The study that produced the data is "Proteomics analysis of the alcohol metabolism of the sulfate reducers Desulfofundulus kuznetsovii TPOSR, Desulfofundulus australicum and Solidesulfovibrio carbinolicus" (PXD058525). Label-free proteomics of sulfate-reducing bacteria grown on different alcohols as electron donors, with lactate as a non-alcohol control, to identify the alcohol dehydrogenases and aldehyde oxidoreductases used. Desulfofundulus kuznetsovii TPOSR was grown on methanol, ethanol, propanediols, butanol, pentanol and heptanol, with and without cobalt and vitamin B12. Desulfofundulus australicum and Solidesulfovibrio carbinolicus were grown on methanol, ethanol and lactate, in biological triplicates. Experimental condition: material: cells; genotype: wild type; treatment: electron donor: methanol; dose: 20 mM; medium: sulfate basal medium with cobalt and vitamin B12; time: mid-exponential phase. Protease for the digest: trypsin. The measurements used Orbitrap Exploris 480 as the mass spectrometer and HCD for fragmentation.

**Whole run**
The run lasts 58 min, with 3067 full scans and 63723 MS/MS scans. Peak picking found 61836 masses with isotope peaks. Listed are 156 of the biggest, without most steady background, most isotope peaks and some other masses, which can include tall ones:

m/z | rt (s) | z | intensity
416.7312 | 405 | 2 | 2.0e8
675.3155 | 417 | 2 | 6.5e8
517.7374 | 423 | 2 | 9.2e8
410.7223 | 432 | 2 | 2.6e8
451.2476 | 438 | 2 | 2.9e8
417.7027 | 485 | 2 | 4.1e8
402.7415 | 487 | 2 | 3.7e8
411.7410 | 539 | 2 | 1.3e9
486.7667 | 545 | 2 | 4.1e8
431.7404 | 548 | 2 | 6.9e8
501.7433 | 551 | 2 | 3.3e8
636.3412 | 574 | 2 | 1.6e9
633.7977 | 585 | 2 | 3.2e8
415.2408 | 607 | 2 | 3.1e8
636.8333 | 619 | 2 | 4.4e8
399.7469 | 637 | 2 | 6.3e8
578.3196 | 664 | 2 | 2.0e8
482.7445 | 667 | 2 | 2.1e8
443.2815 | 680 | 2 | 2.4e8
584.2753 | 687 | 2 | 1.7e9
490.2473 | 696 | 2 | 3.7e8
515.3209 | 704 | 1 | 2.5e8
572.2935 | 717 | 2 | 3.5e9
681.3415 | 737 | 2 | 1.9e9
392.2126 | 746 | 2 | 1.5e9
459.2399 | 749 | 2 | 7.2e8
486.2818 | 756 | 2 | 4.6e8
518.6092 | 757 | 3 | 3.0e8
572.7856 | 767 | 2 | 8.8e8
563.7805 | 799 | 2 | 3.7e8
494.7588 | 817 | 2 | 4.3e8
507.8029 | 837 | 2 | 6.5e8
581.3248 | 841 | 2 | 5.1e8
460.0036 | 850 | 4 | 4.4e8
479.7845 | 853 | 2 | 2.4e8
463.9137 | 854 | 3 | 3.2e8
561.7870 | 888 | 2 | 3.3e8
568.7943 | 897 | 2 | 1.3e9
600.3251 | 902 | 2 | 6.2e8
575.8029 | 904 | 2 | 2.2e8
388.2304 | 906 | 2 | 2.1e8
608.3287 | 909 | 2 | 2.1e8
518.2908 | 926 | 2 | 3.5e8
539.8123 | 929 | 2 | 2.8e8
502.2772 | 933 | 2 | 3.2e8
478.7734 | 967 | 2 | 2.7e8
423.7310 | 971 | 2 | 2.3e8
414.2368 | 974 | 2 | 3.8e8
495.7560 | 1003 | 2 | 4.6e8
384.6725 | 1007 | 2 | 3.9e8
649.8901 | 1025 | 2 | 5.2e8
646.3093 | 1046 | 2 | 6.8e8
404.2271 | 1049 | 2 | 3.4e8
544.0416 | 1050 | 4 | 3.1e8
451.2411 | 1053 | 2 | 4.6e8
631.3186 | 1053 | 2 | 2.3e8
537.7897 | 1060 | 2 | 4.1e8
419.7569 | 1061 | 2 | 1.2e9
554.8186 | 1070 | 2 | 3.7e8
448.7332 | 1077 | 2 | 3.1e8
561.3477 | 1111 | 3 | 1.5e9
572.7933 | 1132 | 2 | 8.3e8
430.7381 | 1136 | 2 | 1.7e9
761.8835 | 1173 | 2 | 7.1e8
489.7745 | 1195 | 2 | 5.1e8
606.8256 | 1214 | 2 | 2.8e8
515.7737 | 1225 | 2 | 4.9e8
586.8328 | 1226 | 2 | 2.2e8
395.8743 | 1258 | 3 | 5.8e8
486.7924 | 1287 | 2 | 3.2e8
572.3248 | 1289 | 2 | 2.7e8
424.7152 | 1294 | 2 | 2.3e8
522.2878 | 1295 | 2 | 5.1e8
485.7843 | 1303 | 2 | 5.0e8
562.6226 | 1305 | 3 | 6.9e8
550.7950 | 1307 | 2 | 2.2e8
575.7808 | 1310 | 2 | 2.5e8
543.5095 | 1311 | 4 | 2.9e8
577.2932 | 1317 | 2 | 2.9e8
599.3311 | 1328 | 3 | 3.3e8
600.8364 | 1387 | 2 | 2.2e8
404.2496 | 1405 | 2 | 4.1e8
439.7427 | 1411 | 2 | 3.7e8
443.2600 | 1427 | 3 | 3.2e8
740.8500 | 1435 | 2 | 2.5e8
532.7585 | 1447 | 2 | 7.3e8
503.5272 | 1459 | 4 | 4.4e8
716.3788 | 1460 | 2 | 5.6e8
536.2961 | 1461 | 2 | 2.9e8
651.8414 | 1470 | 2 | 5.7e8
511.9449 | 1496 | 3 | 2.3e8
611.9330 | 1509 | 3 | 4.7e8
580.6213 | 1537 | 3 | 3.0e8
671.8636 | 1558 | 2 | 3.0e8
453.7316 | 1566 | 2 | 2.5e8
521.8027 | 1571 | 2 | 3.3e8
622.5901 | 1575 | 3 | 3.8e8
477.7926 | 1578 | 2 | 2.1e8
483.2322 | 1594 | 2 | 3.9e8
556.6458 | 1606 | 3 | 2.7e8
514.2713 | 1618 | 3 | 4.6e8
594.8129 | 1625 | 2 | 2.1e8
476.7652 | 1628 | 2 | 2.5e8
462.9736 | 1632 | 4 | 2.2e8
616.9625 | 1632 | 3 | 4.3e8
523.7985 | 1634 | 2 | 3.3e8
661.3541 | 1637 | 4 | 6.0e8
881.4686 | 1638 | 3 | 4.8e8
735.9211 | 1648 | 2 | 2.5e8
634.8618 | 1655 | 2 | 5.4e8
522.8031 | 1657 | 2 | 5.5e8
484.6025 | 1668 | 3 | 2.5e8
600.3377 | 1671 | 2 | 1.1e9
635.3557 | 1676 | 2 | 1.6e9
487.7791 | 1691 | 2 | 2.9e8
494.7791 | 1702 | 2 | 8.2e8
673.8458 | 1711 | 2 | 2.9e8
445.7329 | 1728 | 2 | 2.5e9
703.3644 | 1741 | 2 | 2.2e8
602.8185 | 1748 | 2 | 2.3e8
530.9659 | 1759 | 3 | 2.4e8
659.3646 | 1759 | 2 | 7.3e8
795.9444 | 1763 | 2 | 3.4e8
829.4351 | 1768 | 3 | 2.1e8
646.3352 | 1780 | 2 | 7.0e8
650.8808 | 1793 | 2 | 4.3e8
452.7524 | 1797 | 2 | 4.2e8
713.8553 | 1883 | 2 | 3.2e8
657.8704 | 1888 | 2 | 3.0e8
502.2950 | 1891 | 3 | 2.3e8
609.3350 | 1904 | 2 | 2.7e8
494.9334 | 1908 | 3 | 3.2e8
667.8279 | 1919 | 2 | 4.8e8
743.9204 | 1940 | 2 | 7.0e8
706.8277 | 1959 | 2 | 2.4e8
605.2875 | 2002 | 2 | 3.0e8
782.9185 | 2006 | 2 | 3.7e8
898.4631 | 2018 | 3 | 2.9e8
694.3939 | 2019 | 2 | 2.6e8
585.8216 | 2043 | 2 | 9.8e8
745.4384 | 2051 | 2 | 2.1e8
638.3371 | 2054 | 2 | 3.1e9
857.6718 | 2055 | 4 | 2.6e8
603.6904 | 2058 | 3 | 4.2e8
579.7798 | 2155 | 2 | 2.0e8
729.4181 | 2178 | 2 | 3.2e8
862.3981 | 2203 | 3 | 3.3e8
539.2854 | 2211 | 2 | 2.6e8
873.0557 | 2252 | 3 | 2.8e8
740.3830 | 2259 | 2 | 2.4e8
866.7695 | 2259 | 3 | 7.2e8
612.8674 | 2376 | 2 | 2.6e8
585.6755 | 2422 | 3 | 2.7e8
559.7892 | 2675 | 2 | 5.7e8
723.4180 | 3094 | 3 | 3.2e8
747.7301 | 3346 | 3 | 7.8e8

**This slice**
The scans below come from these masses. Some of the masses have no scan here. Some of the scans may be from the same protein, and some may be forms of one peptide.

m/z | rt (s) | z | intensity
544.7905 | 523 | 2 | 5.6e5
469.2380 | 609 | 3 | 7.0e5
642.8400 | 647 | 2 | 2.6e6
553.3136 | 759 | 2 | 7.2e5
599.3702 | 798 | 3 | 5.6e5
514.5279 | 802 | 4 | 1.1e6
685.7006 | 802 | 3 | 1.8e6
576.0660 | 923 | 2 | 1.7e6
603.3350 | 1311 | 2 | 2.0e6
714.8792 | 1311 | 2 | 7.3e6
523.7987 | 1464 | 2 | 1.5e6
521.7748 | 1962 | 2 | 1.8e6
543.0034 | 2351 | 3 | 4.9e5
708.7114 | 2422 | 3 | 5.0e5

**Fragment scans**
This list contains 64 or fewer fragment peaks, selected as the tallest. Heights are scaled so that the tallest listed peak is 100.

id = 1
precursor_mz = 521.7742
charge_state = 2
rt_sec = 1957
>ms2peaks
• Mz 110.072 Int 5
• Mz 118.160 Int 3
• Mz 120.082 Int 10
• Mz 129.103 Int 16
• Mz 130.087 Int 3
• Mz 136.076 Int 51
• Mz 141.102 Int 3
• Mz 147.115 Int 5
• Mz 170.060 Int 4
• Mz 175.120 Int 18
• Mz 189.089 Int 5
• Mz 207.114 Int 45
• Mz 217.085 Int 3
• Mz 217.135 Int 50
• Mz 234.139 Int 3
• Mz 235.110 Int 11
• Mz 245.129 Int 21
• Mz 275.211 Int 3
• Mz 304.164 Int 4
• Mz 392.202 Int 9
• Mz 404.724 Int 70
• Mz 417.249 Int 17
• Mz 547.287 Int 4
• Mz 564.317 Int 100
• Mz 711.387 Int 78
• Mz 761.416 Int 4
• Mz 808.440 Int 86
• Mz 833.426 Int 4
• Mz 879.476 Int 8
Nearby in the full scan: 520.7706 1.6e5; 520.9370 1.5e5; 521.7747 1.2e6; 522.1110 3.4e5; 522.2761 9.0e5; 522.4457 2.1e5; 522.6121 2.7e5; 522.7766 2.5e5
First choice: YAPFFIER
Probability: 99%
Lower-ranked matches: none in contention
From: Chemotaxis protein (C3Y92_13255, A0A4P6HLV4, Solidesulfovibrio carbinolicus)
Peak annotations: Imm-F = 120.082; Imm-Y = 136.076; y1 = 175.120; a2 = 207.114; internal PF-CO = 217.135; b2 = 235.110; internal PF = 245.129; y2 = 304.164; internal PFF = 392.202; y6^2+ = 404.724; y3 = 417.249; y4-NH3 = 547.287; y4 = 564.317; y5 = 711.387; y6 = 808.440; y7 = 879.476

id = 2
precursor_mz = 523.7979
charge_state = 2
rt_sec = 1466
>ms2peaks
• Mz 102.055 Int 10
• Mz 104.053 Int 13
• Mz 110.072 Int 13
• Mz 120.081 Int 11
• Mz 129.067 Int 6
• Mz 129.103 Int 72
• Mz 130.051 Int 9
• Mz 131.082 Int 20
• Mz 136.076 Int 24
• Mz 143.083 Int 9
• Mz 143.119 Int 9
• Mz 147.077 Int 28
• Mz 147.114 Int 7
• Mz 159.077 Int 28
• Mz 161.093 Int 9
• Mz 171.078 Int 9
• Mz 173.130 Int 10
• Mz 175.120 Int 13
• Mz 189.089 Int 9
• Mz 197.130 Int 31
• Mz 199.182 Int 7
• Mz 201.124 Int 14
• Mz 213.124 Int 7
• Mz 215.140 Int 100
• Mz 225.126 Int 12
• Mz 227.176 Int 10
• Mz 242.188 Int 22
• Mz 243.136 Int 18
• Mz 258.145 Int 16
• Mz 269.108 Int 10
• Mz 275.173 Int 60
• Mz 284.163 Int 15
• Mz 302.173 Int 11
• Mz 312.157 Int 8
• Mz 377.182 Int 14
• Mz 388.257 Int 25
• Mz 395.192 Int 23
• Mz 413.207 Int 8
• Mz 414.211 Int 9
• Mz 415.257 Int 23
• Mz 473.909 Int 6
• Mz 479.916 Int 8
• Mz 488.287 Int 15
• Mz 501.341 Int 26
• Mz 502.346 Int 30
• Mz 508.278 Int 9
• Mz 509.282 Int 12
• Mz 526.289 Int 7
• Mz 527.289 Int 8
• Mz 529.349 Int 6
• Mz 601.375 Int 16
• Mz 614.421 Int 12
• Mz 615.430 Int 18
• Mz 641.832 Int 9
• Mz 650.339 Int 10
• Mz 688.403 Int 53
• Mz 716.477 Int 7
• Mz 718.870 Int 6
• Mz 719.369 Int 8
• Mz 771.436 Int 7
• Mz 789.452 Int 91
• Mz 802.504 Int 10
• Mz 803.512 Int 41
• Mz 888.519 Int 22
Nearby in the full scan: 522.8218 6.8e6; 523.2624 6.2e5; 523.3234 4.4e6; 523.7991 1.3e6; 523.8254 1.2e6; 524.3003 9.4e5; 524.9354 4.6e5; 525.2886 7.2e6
First choice: SAVTSIEAIR
Probability: 99%
Lower-ranked matches: none in contention
From: Chemotaxis protein (C3Y92_13255, A0A4P6HLV4, Solidesulfovibrio carbinolicus)
Peak annotations: Imm-E = 102.055; a2 = 131.082; b2 = 159.077; y1 = 175.120; b3 = 258.145; internal TSI-H2O = 284.163; internal TSI = 302.173; y4 = 488.287; y5 = 601.375; y6 = 688.403; y7-H2O = 771.436; y7 = 789.452; y8 = 888.519

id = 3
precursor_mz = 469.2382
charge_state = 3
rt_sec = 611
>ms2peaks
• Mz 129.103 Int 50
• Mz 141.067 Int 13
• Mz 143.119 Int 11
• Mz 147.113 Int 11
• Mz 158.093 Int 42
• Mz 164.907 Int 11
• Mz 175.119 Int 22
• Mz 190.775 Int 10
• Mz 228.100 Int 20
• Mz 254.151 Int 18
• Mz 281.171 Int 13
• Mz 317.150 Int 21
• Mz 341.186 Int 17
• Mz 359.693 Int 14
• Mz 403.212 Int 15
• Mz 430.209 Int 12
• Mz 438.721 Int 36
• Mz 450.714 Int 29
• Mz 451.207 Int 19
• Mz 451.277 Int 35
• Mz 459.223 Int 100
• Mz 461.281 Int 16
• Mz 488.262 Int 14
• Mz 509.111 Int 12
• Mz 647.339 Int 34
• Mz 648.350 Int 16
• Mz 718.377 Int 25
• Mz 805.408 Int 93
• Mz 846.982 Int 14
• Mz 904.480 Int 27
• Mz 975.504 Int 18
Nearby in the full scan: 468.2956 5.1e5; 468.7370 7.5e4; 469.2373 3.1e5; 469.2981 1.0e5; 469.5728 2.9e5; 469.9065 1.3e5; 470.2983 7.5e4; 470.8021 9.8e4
First choice: NASSAAVSAADAKDK
Probability: 99%
Lower-ranked matches: none in contention
From: Chemotaxis protein (C3Y92_13255, A0A4P6HLV4, Solidesulfovibrio carbinolicus)
Peak annotations: y1-H2O = 129.103; y1 = 147.113; a2 = 158.093; internal ASSA = 317.150; y7^2+ = 359.693; y8^2+ = 403.212; y4 = 461.281; y10^2+ = 488.262; y6 = 647.339; y7 = 718.377; y8 = 805.408; y9 = 904.480; y10 = 975.504

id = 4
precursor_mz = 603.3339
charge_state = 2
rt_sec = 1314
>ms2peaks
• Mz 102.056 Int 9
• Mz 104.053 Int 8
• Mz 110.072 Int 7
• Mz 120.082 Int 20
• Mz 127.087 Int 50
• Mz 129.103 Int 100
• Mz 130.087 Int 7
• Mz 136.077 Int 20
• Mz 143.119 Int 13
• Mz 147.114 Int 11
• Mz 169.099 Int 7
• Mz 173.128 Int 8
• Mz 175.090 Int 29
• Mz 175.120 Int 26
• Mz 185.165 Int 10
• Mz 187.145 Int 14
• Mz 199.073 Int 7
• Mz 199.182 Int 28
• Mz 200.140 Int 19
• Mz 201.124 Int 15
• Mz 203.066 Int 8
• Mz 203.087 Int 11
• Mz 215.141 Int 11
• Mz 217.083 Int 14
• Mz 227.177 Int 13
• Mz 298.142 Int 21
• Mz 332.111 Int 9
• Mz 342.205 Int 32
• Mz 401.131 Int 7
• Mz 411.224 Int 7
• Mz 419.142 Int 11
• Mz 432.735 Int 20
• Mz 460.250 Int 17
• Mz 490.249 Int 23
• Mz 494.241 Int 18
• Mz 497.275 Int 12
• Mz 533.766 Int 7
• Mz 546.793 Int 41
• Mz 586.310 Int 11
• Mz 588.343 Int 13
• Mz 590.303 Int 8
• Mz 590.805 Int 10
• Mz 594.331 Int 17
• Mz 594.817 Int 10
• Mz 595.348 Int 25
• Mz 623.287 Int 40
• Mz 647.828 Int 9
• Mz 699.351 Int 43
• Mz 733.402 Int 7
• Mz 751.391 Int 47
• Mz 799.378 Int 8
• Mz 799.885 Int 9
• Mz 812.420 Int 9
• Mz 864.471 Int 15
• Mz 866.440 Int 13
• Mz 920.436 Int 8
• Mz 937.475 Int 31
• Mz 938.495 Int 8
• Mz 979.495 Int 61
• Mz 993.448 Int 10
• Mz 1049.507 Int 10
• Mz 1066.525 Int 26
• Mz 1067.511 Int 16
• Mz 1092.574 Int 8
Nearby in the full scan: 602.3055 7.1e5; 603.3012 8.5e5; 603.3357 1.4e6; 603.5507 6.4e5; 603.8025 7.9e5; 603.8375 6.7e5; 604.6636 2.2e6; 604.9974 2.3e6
First choice: ILDLKESMTR
Probability: 99%
Lower-ranked matches: none in contention
From: Chemotaxis protein (C3Y92_13255, A0A4P6HLV4, Solidesulfovibrio carbinolicus)
Peak annotations: Imm-E = 102.056; Imm-M = 104.053; y1 = 175.120; a2 = 199.182; b2 = 227.177; b3 = 342.205; y7^2+ = 432.735; y8^2+ = 490.249; y4 = 494.241; y9^2+ = 546.793; prec-H2O^2+ = 594.331; prec-NH3^2+ = 594.817; y5 = 623.287; y6 = 751.391; y7 = 864.471; y8 = 979.495; y9 = 1092.574
Apparently also in the isolation window: AMAKPAEISDTDIEADYKANQK/4 at m/z 603.05, with y1 = 147.114; b2 = 203.087; b7 = 699.351; y7 = 866.440; y8 = 937.475; y9 = 1066.525

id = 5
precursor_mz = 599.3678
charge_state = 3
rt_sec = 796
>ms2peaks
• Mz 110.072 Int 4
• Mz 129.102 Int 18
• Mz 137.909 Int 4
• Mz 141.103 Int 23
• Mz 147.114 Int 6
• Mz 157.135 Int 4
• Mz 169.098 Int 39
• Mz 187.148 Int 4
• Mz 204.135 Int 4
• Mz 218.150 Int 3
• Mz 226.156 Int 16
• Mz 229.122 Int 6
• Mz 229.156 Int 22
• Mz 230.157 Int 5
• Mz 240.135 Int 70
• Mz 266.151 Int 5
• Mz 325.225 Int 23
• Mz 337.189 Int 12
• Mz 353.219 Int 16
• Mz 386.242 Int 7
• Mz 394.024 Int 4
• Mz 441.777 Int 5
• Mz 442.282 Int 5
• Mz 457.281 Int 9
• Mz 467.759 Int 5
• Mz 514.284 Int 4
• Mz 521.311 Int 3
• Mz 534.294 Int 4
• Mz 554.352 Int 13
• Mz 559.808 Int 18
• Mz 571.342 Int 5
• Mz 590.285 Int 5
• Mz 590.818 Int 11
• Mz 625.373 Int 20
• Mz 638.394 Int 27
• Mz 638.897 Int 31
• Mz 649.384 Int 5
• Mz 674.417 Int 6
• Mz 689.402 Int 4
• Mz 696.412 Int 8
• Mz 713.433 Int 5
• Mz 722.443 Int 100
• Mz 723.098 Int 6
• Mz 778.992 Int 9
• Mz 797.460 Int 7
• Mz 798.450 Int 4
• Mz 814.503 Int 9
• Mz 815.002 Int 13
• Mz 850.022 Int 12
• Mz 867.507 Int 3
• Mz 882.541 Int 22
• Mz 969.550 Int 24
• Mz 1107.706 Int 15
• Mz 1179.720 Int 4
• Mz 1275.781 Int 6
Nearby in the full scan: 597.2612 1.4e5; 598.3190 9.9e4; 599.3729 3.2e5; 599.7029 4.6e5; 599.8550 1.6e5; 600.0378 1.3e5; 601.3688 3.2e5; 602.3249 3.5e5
First choice: PAAIPAPAPKPVTKPAAAK
Probability: 99%
Lower-ranked matches: none in contention
From: Chemotaxis protein (C3Y92_13255, A0A4P6HLV4, Solidesulfovibrio carbinolicus)
Peak annotations: y1-H2O = 129.102; a2 = 141.103; y1 = 147.114; b2 = 169.098; y2 = 218.150; internal PK = 226.156; b3 = 240.135; internal PAP = 266.151; a4 = 325.225; internal PAPA = 337.189; b4 = 353.219; y9^2+ = 441.777; y9^2+ iso1 = 442.282; y5 = 457.281; b6 = 521.311; y11^2+ = 554.352; y13^2+ = 638.394; y13^2+ iso1 = 638.897; b8 = 689.402; y15-H2O^2+ = 713.433; y15^2+ = 722.443; y16^2+ = 778.992; y17^2+ = 814.503; y17^2+ iso1 = 815.002; y18^2+ = 850.022; y9 = 882.541; y11 = 1107.706; y13 = 1275.781

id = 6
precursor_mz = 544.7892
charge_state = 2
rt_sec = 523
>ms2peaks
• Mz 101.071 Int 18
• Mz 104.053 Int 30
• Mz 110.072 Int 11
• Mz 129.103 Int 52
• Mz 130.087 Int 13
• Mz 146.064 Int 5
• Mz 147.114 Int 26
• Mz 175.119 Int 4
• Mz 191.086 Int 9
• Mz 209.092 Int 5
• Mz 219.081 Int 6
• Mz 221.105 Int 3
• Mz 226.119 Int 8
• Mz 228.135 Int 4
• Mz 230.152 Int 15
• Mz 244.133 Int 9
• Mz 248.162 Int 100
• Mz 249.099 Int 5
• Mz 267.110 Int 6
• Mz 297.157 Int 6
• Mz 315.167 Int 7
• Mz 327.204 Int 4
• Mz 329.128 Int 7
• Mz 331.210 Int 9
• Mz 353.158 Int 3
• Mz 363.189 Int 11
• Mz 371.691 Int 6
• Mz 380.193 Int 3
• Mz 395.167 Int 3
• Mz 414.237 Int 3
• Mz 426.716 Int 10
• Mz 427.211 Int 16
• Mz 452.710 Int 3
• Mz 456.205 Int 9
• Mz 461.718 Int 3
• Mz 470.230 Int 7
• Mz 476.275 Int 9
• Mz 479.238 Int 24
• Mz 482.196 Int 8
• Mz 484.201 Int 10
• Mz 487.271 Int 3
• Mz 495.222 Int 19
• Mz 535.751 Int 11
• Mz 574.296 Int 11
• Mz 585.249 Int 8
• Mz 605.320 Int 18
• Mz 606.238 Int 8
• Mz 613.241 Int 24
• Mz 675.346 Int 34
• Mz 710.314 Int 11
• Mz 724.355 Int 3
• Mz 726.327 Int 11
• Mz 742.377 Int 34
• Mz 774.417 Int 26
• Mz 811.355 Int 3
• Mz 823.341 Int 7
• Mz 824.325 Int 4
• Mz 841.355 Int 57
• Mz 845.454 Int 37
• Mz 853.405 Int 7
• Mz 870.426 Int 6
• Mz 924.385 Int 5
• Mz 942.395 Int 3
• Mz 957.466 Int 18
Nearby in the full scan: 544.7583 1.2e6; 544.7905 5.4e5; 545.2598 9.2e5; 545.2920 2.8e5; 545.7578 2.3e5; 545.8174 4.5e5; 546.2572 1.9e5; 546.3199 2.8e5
First choice: DKAVTGADGVR
Probability: 99%
Lower-ranked matches: none in contention
From: Chemotaxis protein (C3Y92_13255, A0A4P6HLV4, Solidesulfovibrio carbinolicus)
Peak annotations: y1 = 175.119; b2-H2O = 226.119; b2 = 244.133; b3-H2O = 297.157; b3 = 315.167; y3 = 331.210; b4 = 414.237; y10^2+ = 487.271; y6 = 574.296; y7 = 675.346; y8 = 774.417; y9 = 845.454
Apparently also in the isolation window: MSQHEIDTK/2 at m/z 544.76, with y1 = 147.114; b2 = 219.081; y2 = 248.162; y3 = 363.189; y4 = 476.275; b4 = 484.201; y5 = 605.320; b5 = 613.241; b6 = 726.327; y6 = 742.377; b7 = 841.355; y8 = 957.466

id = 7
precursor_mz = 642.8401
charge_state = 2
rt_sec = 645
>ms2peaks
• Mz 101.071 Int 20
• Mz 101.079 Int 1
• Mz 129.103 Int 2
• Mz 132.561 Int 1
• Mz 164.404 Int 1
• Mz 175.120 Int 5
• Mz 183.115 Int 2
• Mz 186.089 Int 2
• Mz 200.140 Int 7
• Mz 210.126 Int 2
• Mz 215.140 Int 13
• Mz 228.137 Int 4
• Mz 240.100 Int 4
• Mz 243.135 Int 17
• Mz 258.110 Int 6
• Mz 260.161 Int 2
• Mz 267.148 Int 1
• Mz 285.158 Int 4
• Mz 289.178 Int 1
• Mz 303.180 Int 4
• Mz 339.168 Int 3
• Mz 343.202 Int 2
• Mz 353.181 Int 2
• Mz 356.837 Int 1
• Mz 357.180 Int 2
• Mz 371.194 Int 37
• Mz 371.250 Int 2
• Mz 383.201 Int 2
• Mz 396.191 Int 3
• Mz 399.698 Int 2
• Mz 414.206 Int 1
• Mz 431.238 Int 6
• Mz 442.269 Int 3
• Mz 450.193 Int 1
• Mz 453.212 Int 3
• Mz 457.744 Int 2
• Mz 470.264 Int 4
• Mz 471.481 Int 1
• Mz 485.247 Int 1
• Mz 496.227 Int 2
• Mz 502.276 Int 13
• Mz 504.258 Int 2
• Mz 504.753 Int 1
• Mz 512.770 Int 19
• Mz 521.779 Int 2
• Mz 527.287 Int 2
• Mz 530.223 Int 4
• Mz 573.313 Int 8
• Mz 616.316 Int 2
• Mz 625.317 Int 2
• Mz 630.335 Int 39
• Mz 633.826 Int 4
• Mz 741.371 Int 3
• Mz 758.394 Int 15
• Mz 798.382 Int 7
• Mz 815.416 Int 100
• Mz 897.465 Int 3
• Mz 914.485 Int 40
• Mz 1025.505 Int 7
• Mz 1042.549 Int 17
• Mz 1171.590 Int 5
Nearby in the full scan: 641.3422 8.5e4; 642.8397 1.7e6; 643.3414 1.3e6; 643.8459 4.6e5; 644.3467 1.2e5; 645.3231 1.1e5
First choice: IEQVGQGAAQQR
Probability: 99%
Lower-ranked matches: none in contention
From: Chemotaxis protein (C3Y92_13255, A0A4P6HLV4, Solidesulfovibrio carbinolicus)
Peak annotations: Imm-Q = 101.071; y1 = 175.120; internal GQ = 186.089; internal QV-CO = 200.140; a2 = 215.140; internal QV = 228.137; internal EQ-H2O = 240.100; b2 = 243.135; internal EQ = 258.110; internal QVG = 285.158; y2 = 303.180; internal EQV-H2O = 339.168; a3 = 343.202; b3-H2O = 353.181; internal EQV = 357.180; b3 = 371.194; y8-NH3^2+ = 399.698; y3 = 431.238; a4 = 442.269; y9^2+ = 457.744; b4 = 470.264; y4-NH3 = 485.247; y4 = 502.276; y10^2+ = 521.779; b5 = 527.287; y5 = 573.313; y6 = 630.335; y7-NH3 = 741.371; y7 = 758.394; y8-NH3 = 798.382; y8 = 815.416; y9-NH3 = 897.465; y9 = 914.485; y10 = 1042.549; y11 = 1171.590

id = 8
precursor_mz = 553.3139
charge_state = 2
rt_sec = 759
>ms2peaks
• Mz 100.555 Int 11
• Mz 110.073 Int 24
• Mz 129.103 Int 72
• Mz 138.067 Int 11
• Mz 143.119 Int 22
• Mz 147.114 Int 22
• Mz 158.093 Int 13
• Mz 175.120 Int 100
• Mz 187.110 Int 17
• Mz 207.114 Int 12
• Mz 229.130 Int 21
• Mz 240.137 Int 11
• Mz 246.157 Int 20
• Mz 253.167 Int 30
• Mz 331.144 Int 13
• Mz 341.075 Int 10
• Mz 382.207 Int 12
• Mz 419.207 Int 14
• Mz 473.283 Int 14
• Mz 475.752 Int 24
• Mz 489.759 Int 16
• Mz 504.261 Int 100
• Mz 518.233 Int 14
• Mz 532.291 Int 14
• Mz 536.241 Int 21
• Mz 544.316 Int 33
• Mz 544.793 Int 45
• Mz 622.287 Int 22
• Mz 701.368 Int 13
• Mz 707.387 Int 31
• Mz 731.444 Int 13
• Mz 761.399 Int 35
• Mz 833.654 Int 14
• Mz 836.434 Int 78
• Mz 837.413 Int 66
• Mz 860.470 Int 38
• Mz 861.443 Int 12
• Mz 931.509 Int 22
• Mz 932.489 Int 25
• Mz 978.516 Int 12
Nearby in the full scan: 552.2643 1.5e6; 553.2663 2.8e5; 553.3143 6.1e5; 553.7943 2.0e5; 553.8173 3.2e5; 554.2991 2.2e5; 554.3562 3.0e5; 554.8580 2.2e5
First choice: LREYAGAVAR
Probability: 99%
Lower-ranked matches: none in contention
From: Chemotaxis protein (C3Y92_13255, A0A4P6HLV4, Solidesulfovibrio carbinolicus)
Peak annotations: y1-NH3 = 158.093; y1 = 175.120; y2-NH3 = 229.130; y2 = 246.157; b2-NH3 = 253.167; b3-NH3 = 382.207; y5 = 473.283; y6 = 544.316; prec-NH3^2+ = 544.793; y7 = 707.387; b7 = 761.399; y8 = 836.434; b8 = 860.470; b9 = 931.509

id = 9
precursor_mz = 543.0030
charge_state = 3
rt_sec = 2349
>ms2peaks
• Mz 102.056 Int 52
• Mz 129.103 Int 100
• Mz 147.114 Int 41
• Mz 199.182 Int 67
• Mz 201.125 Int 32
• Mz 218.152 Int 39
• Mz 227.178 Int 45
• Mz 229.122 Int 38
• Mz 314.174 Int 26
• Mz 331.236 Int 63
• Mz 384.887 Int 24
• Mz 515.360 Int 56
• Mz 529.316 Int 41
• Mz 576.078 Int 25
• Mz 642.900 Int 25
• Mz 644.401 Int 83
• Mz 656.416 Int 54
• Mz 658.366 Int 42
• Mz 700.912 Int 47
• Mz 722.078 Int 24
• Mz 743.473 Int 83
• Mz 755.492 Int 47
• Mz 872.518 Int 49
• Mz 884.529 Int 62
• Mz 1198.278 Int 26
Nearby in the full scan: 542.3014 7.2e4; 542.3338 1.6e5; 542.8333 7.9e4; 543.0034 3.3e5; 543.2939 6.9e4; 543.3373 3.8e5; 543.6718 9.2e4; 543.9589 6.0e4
First choice: LIKPFGVEVEAILAK
Probability: 99%
Lower-ranked matches: none in contention
From: Chemotaxis protein (C3Y92_13255, A0A4P6HLV4, Solidesulfovibrio carbinolicus)
Peak annotations: Imm-E = 102.056; y1-H2O = 129.103; y1 = 147.114; a2 = 199.182; y2-NH3 = 201.125; y2 = 218.152; b2 = 227.178; internal VE = 229.122; internal EAI = 314.174; y3 = 331.236; y5 = 515.360; y6 = 644.401; b6 = 656.416; y13^2+ = 700.912; y7 = 743.473; b7 = 755.492; y8 = 872.518; b8 = 884.529

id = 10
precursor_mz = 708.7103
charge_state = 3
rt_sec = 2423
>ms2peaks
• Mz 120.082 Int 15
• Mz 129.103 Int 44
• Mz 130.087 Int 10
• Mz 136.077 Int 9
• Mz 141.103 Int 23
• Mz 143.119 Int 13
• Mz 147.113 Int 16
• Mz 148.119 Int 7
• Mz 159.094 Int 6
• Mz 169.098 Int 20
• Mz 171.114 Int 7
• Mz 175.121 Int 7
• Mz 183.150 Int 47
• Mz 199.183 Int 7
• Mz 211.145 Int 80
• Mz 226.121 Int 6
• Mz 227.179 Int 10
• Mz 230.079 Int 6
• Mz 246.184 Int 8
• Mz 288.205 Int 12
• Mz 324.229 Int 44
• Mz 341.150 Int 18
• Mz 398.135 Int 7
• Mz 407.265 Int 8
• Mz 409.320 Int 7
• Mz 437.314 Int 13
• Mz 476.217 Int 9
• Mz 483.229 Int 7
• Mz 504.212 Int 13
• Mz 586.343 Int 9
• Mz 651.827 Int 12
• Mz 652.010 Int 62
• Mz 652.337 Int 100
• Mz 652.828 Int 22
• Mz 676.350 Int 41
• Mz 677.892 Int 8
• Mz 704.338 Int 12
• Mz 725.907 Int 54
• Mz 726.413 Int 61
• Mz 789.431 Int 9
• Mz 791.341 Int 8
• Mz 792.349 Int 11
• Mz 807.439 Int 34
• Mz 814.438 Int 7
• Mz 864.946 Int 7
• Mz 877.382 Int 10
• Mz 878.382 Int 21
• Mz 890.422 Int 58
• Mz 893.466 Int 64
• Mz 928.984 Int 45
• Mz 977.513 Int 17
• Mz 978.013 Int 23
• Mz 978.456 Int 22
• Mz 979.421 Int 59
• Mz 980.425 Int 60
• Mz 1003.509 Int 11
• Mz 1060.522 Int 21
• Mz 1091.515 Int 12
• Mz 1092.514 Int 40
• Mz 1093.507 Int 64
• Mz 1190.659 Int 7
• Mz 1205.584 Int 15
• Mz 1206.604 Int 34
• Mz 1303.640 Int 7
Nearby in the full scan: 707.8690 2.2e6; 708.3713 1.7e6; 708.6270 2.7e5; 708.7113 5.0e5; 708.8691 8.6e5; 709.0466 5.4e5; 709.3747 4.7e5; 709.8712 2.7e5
First choice: AVPAGDYPPELAELRDALAR
Probability: 90%
Lower-ranked matches: none in contention
From: Chemotaxis protein (C3Y92_13255, A0A4P6HLV4, Solidesulfovibrio carbinolicus)
Peak annotations: Imm-Y = 136.077; a2 = 143.119; b2 = 171.114; y1 = 175.121; y18^3+ = 652.010; y13^2+ = 725.907; y13^2+ iso1 = 726.413; y14^2+ = 807.439; y15^2+ = 864.946; y16^2+ = 893.466; y17^2+ = 928.984; y18^2+ = 977.513; y18^2+ iso1 = 978.013
Apparently also in the isolation window: GANDGIWDWDLR/2 at m/z 709.33, with y2 = 288.205; y5 = 704.338; y6 = 890.422; y7 = 1003.509; y8 = 1060.522

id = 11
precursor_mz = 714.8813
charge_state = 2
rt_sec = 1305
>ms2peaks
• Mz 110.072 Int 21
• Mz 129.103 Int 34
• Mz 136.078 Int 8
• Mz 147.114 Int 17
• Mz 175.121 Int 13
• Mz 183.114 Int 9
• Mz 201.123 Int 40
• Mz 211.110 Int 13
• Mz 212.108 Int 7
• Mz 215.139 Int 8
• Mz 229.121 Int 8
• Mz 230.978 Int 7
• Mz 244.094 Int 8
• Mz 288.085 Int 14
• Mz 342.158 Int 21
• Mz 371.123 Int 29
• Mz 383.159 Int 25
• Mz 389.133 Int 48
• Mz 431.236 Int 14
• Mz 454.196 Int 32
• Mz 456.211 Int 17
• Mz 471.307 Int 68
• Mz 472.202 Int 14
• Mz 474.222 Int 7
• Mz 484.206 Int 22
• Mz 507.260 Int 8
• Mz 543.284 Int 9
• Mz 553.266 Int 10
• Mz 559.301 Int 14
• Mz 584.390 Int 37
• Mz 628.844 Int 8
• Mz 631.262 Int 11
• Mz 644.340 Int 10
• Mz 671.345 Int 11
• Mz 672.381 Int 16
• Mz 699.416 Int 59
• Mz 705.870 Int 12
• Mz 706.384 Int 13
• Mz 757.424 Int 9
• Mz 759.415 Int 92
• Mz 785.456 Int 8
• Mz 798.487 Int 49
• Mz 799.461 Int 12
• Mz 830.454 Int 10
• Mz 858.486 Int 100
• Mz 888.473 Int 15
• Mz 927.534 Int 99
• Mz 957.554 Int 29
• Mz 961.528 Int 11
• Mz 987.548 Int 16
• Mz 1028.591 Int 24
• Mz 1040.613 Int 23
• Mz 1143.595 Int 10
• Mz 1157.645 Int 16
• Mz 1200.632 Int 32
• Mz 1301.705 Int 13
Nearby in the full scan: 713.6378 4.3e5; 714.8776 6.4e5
First choice: EVGDAVVSIQGQAR
Probability: 99%
Lower-ranked matches: none in contention
From: Chemotaxis protein (C3Y92_13255, A0A4P6HLV4, Solidesulfovibrio carbinolicus)
Peak annotations: y1 = 175.121; a2 = 201.123; b2-H2O = 211.110; b2 = 229.121; internal GDA = 244.094; b4-H2O = 383.159; y4 = 431.236; b5-H2O = 454.196; b5 = 472.202; b6-H2O = 553.266; y5 = 559.301; y6 = 672.381; prec-H2O^2+ = 705.870; y7 = 759.415; y8 = 858.486; y9 = 957.554; y10 = 1028.591; y11 = 1143.595; y12 = 1200.632

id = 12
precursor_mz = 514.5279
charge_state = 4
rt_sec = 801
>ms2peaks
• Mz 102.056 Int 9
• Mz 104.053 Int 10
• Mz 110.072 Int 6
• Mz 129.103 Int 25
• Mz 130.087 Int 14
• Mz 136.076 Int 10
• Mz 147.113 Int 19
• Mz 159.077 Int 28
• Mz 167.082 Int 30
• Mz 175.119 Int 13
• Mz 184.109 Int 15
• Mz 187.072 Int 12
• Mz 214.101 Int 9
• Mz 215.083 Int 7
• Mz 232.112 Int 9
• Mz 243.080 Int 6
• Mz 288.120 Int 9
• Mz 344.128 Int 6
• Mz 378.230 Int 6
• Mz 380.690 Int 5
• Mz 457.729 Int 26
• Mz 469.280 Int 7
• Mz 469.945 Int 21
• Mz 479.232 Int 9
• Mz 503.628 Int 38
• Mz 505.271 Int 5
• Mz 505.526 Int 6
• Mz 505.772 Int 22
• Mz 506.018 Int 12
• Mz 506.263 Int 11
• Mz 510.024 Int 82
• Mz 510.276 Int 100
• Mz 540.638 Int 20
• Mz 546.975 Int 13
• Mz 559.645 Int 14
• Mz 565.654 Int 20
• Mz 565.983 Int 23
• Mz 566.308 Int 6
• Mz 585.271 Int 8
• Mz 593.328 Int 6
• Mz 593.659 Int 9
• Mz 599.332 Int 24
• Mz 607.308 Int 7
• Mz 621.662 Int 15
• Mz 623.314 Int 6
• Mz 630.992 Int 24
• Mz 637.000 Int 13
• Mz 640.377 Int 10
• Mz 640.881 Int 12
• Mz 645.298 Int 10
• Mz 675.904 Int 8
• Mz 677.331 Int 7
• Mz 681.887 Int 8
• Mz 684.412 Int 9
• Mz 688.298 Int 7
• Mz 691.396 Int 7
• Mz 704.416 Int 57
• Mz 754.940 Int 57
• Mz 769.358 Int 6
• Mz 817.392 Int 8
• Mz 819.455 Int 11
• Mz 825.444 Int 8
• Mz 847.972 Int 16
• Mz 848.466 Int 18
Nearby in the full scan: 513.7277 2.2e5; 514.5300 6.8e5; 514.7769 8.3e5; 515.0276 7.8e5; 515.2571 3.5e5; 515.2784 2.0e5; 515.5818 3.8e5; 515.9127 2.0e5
First choice: QMTGETGASRPALAAARPAAK
Probability: 99%
Lower-ranked matches: none in contention
From: Chemotaxis protein (C3Y92_13255, A0A4P6HLV4, Solidesulfovibrio carbinolicus)
Peak annotations: Imm-E = 102.056; Imm-M = 104.053; y1-H2O = 129.103; y1-NH3 = 130.087; y1 = 147.113; internal TG = 159.077; internal GE = 187.072; a2 = 232.112; b2-NH3 = 243.080; internal TGE = 288.120; b3-NH3 = 344.128; y8^2+ = 378.230; y15^3+ = 469.945; y16^3+ = 503.628; prec-H2O^4+ = 510.024; prec-NH3^4+ = 510.276; y18^3+ = 565.654; b12-H2O^2+ = 585.271; y19^3+ = 599.332; b20^3+ = 637.000; y14^2+ = 675.904; b14-H2O^2+ = 677.331; y7 = 684.412; y15^2+ = 704.416; y16^2+ = 754.940; y17^2+ = 819.455; y18^2+ = 847.972; y18^2+ iso1 = 848.466

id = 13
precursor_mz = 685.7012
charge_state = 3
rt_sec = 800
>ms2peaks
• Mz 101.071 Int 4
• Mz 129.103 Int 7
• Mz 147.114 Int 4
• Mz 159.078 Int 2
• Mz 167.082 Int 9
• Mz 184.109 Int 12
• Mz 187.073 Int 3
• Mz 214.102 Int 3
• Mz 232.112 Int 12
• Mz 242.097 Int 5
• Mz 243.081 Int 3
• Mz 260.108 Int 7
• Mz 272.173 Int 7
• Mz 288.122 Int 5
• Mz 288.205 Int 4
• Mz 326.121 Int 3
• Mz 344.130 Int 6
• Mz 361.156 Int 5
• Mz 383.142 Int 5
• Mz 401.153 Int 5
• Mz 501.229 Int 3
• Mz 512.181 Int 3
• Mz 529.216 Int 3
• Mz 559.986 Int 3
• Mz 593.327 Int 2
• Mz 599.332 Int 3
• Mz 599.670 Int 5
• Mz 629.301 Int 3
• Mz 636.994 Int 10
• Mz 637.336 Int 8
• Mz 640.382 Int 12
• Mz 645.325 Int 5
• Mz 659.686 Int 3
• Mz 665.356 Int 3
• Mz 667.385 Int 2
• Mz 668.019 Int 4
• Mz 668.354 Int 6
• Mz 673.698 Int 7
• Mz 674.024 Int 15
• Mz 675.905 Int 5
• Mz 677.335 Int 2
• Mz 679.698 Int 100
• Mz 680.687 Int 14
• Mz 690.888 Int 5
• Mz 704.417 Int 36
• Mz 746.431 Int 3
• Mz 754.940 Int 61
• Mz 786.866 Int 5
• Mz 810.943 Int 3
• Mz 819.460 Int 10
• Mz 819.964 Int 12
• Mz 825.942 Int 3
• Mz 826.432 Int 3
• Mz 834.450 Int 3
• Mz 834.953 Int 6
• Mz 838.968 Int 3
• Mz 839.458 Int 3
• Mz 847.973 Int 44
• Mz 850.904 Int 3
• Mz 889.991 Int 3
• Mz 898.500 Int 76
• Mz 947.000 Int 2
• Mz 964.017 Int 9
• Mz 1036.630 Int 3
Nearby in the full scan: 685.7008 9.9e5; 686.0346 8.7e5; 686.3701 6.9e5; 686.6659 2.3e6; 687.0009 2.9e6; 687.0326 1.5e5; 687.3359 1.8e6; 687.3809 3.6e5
The same neutral mass as scan 12, at another charge and at about the same time. Recurring here: scan 12's y1, y14^2+, y15^2+, y16^2+, y17^2+, y18^2+ and y19^3+.
First choice: QMTGETGASRPALAAARPAAK
Probability: 99%
Lower-ranked matches: none in contention
From: Chemotaxis protein (C3Y92_13255, A0A4P6HLV4, Solidesulfovibrio carbinolicus)
Peak annotations: a1 = 101.071; y1-H2O = 129.103; y1 = 147.114; internal TG = 159.078; internal GE = 187.073; a2 = 232.112; b2-H2O = 242.097; b2-NH3 = 243.081; b2 = 260.108; internal TGE = 288.122; b3-NH3 = 344.130; b3 = 361.156; b4-NH3 = 401.153; b10-H2O^2+ = 501.229; y19^3+ = 599.332; y19^3+ iso1 = 599.670; y13^2+ = 640.382; y7-NH3 = 667.385; y14^2+ = 675.905; b14-H2O^2+ = 677.335; prec-H2O^3+ = 679.698; y15^2+ = 704.417; y16-NH3^2+ = 746.431; y16^2+ = 754.940; y17-NH3^2+ = 810.943; y17^2+ = 819.460; y17^2+ iso1 = 819.964; b17-H2O^2+ = 826.432; y18-H2O^2+ = 838.968; y18-NH3^2+ = 839.458; y18^2+ = 847.973; y19-NH3^2+ = 889.991; y19^2+ = 898.500; y20^2+ = 964.017; y11 = 1036.630

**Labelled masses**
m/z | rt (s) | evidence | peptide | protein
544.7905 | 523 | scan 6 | DKAVTGADGVR | Chemotaxis protein (A0A4P6HLV4)
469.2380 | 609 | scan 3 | NASSAAVSAADAKDK | Chemotaxis protein (A0A4P6HLV4)
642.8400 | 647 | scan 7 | IEQVGQGAAQQR | Chemotaxis protein (A0A4P6HLV4)
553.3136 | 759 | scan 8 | LREYAGAVAR | Chemotaxis protein (A0A4P6HLV4)
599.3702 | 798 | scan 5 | PAAIPAPAPKPVTKPAAAK | Chemotaxis protein (A0A4P6HLV4)
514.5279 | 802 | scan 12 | QMTGETGASRPALAAARPAAK | Chemotaxis protein (A0A4P6HLV4)
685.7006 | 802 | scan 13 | QMTGETGASRPALAAARPAAK | Chemotaxis protein (A0A4P6HLV4)
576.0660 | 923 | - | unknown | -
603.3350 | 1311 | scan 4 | ILDLKESMTR | Chemotaxis protein (A0A4P6HLV4)
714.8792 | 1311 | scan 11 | EVGDAVVSIQGQAR | Chemotaxis protein (A0A4P6HLV4)
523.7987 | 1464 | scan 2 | SAVTSIEAIR | Chemotaxis protein (A0A4P6HLV4)
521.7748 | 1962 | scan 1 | YAPFFIER | Chemotaxis protein (A0A4P6HLV4)
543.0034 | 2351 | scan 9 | LIKPFGVEVEAILAK | Chemotaxis protein (A0A4P6HLV4)
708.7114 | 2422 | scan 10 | AVPAGDYPPELAELRDALAR | Chemotaxis protein (A0A4P6HLV4)

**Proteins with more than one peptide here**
- Scans 1, 2, 3, 4, 5, 6, 7, 8, 9, 10, 11, 12 and 13: 12 peptides of Chemotaxis protein (C3Y92_13255, A0A4P6HLV4, Solidesulfovibrio carbinolicus). These scans cover residues 121-135, 206-215, 220-239, 311-322, 345-378, 381-390, 453-466, 565-585, 627-645 and 783-790 of its 793 residues.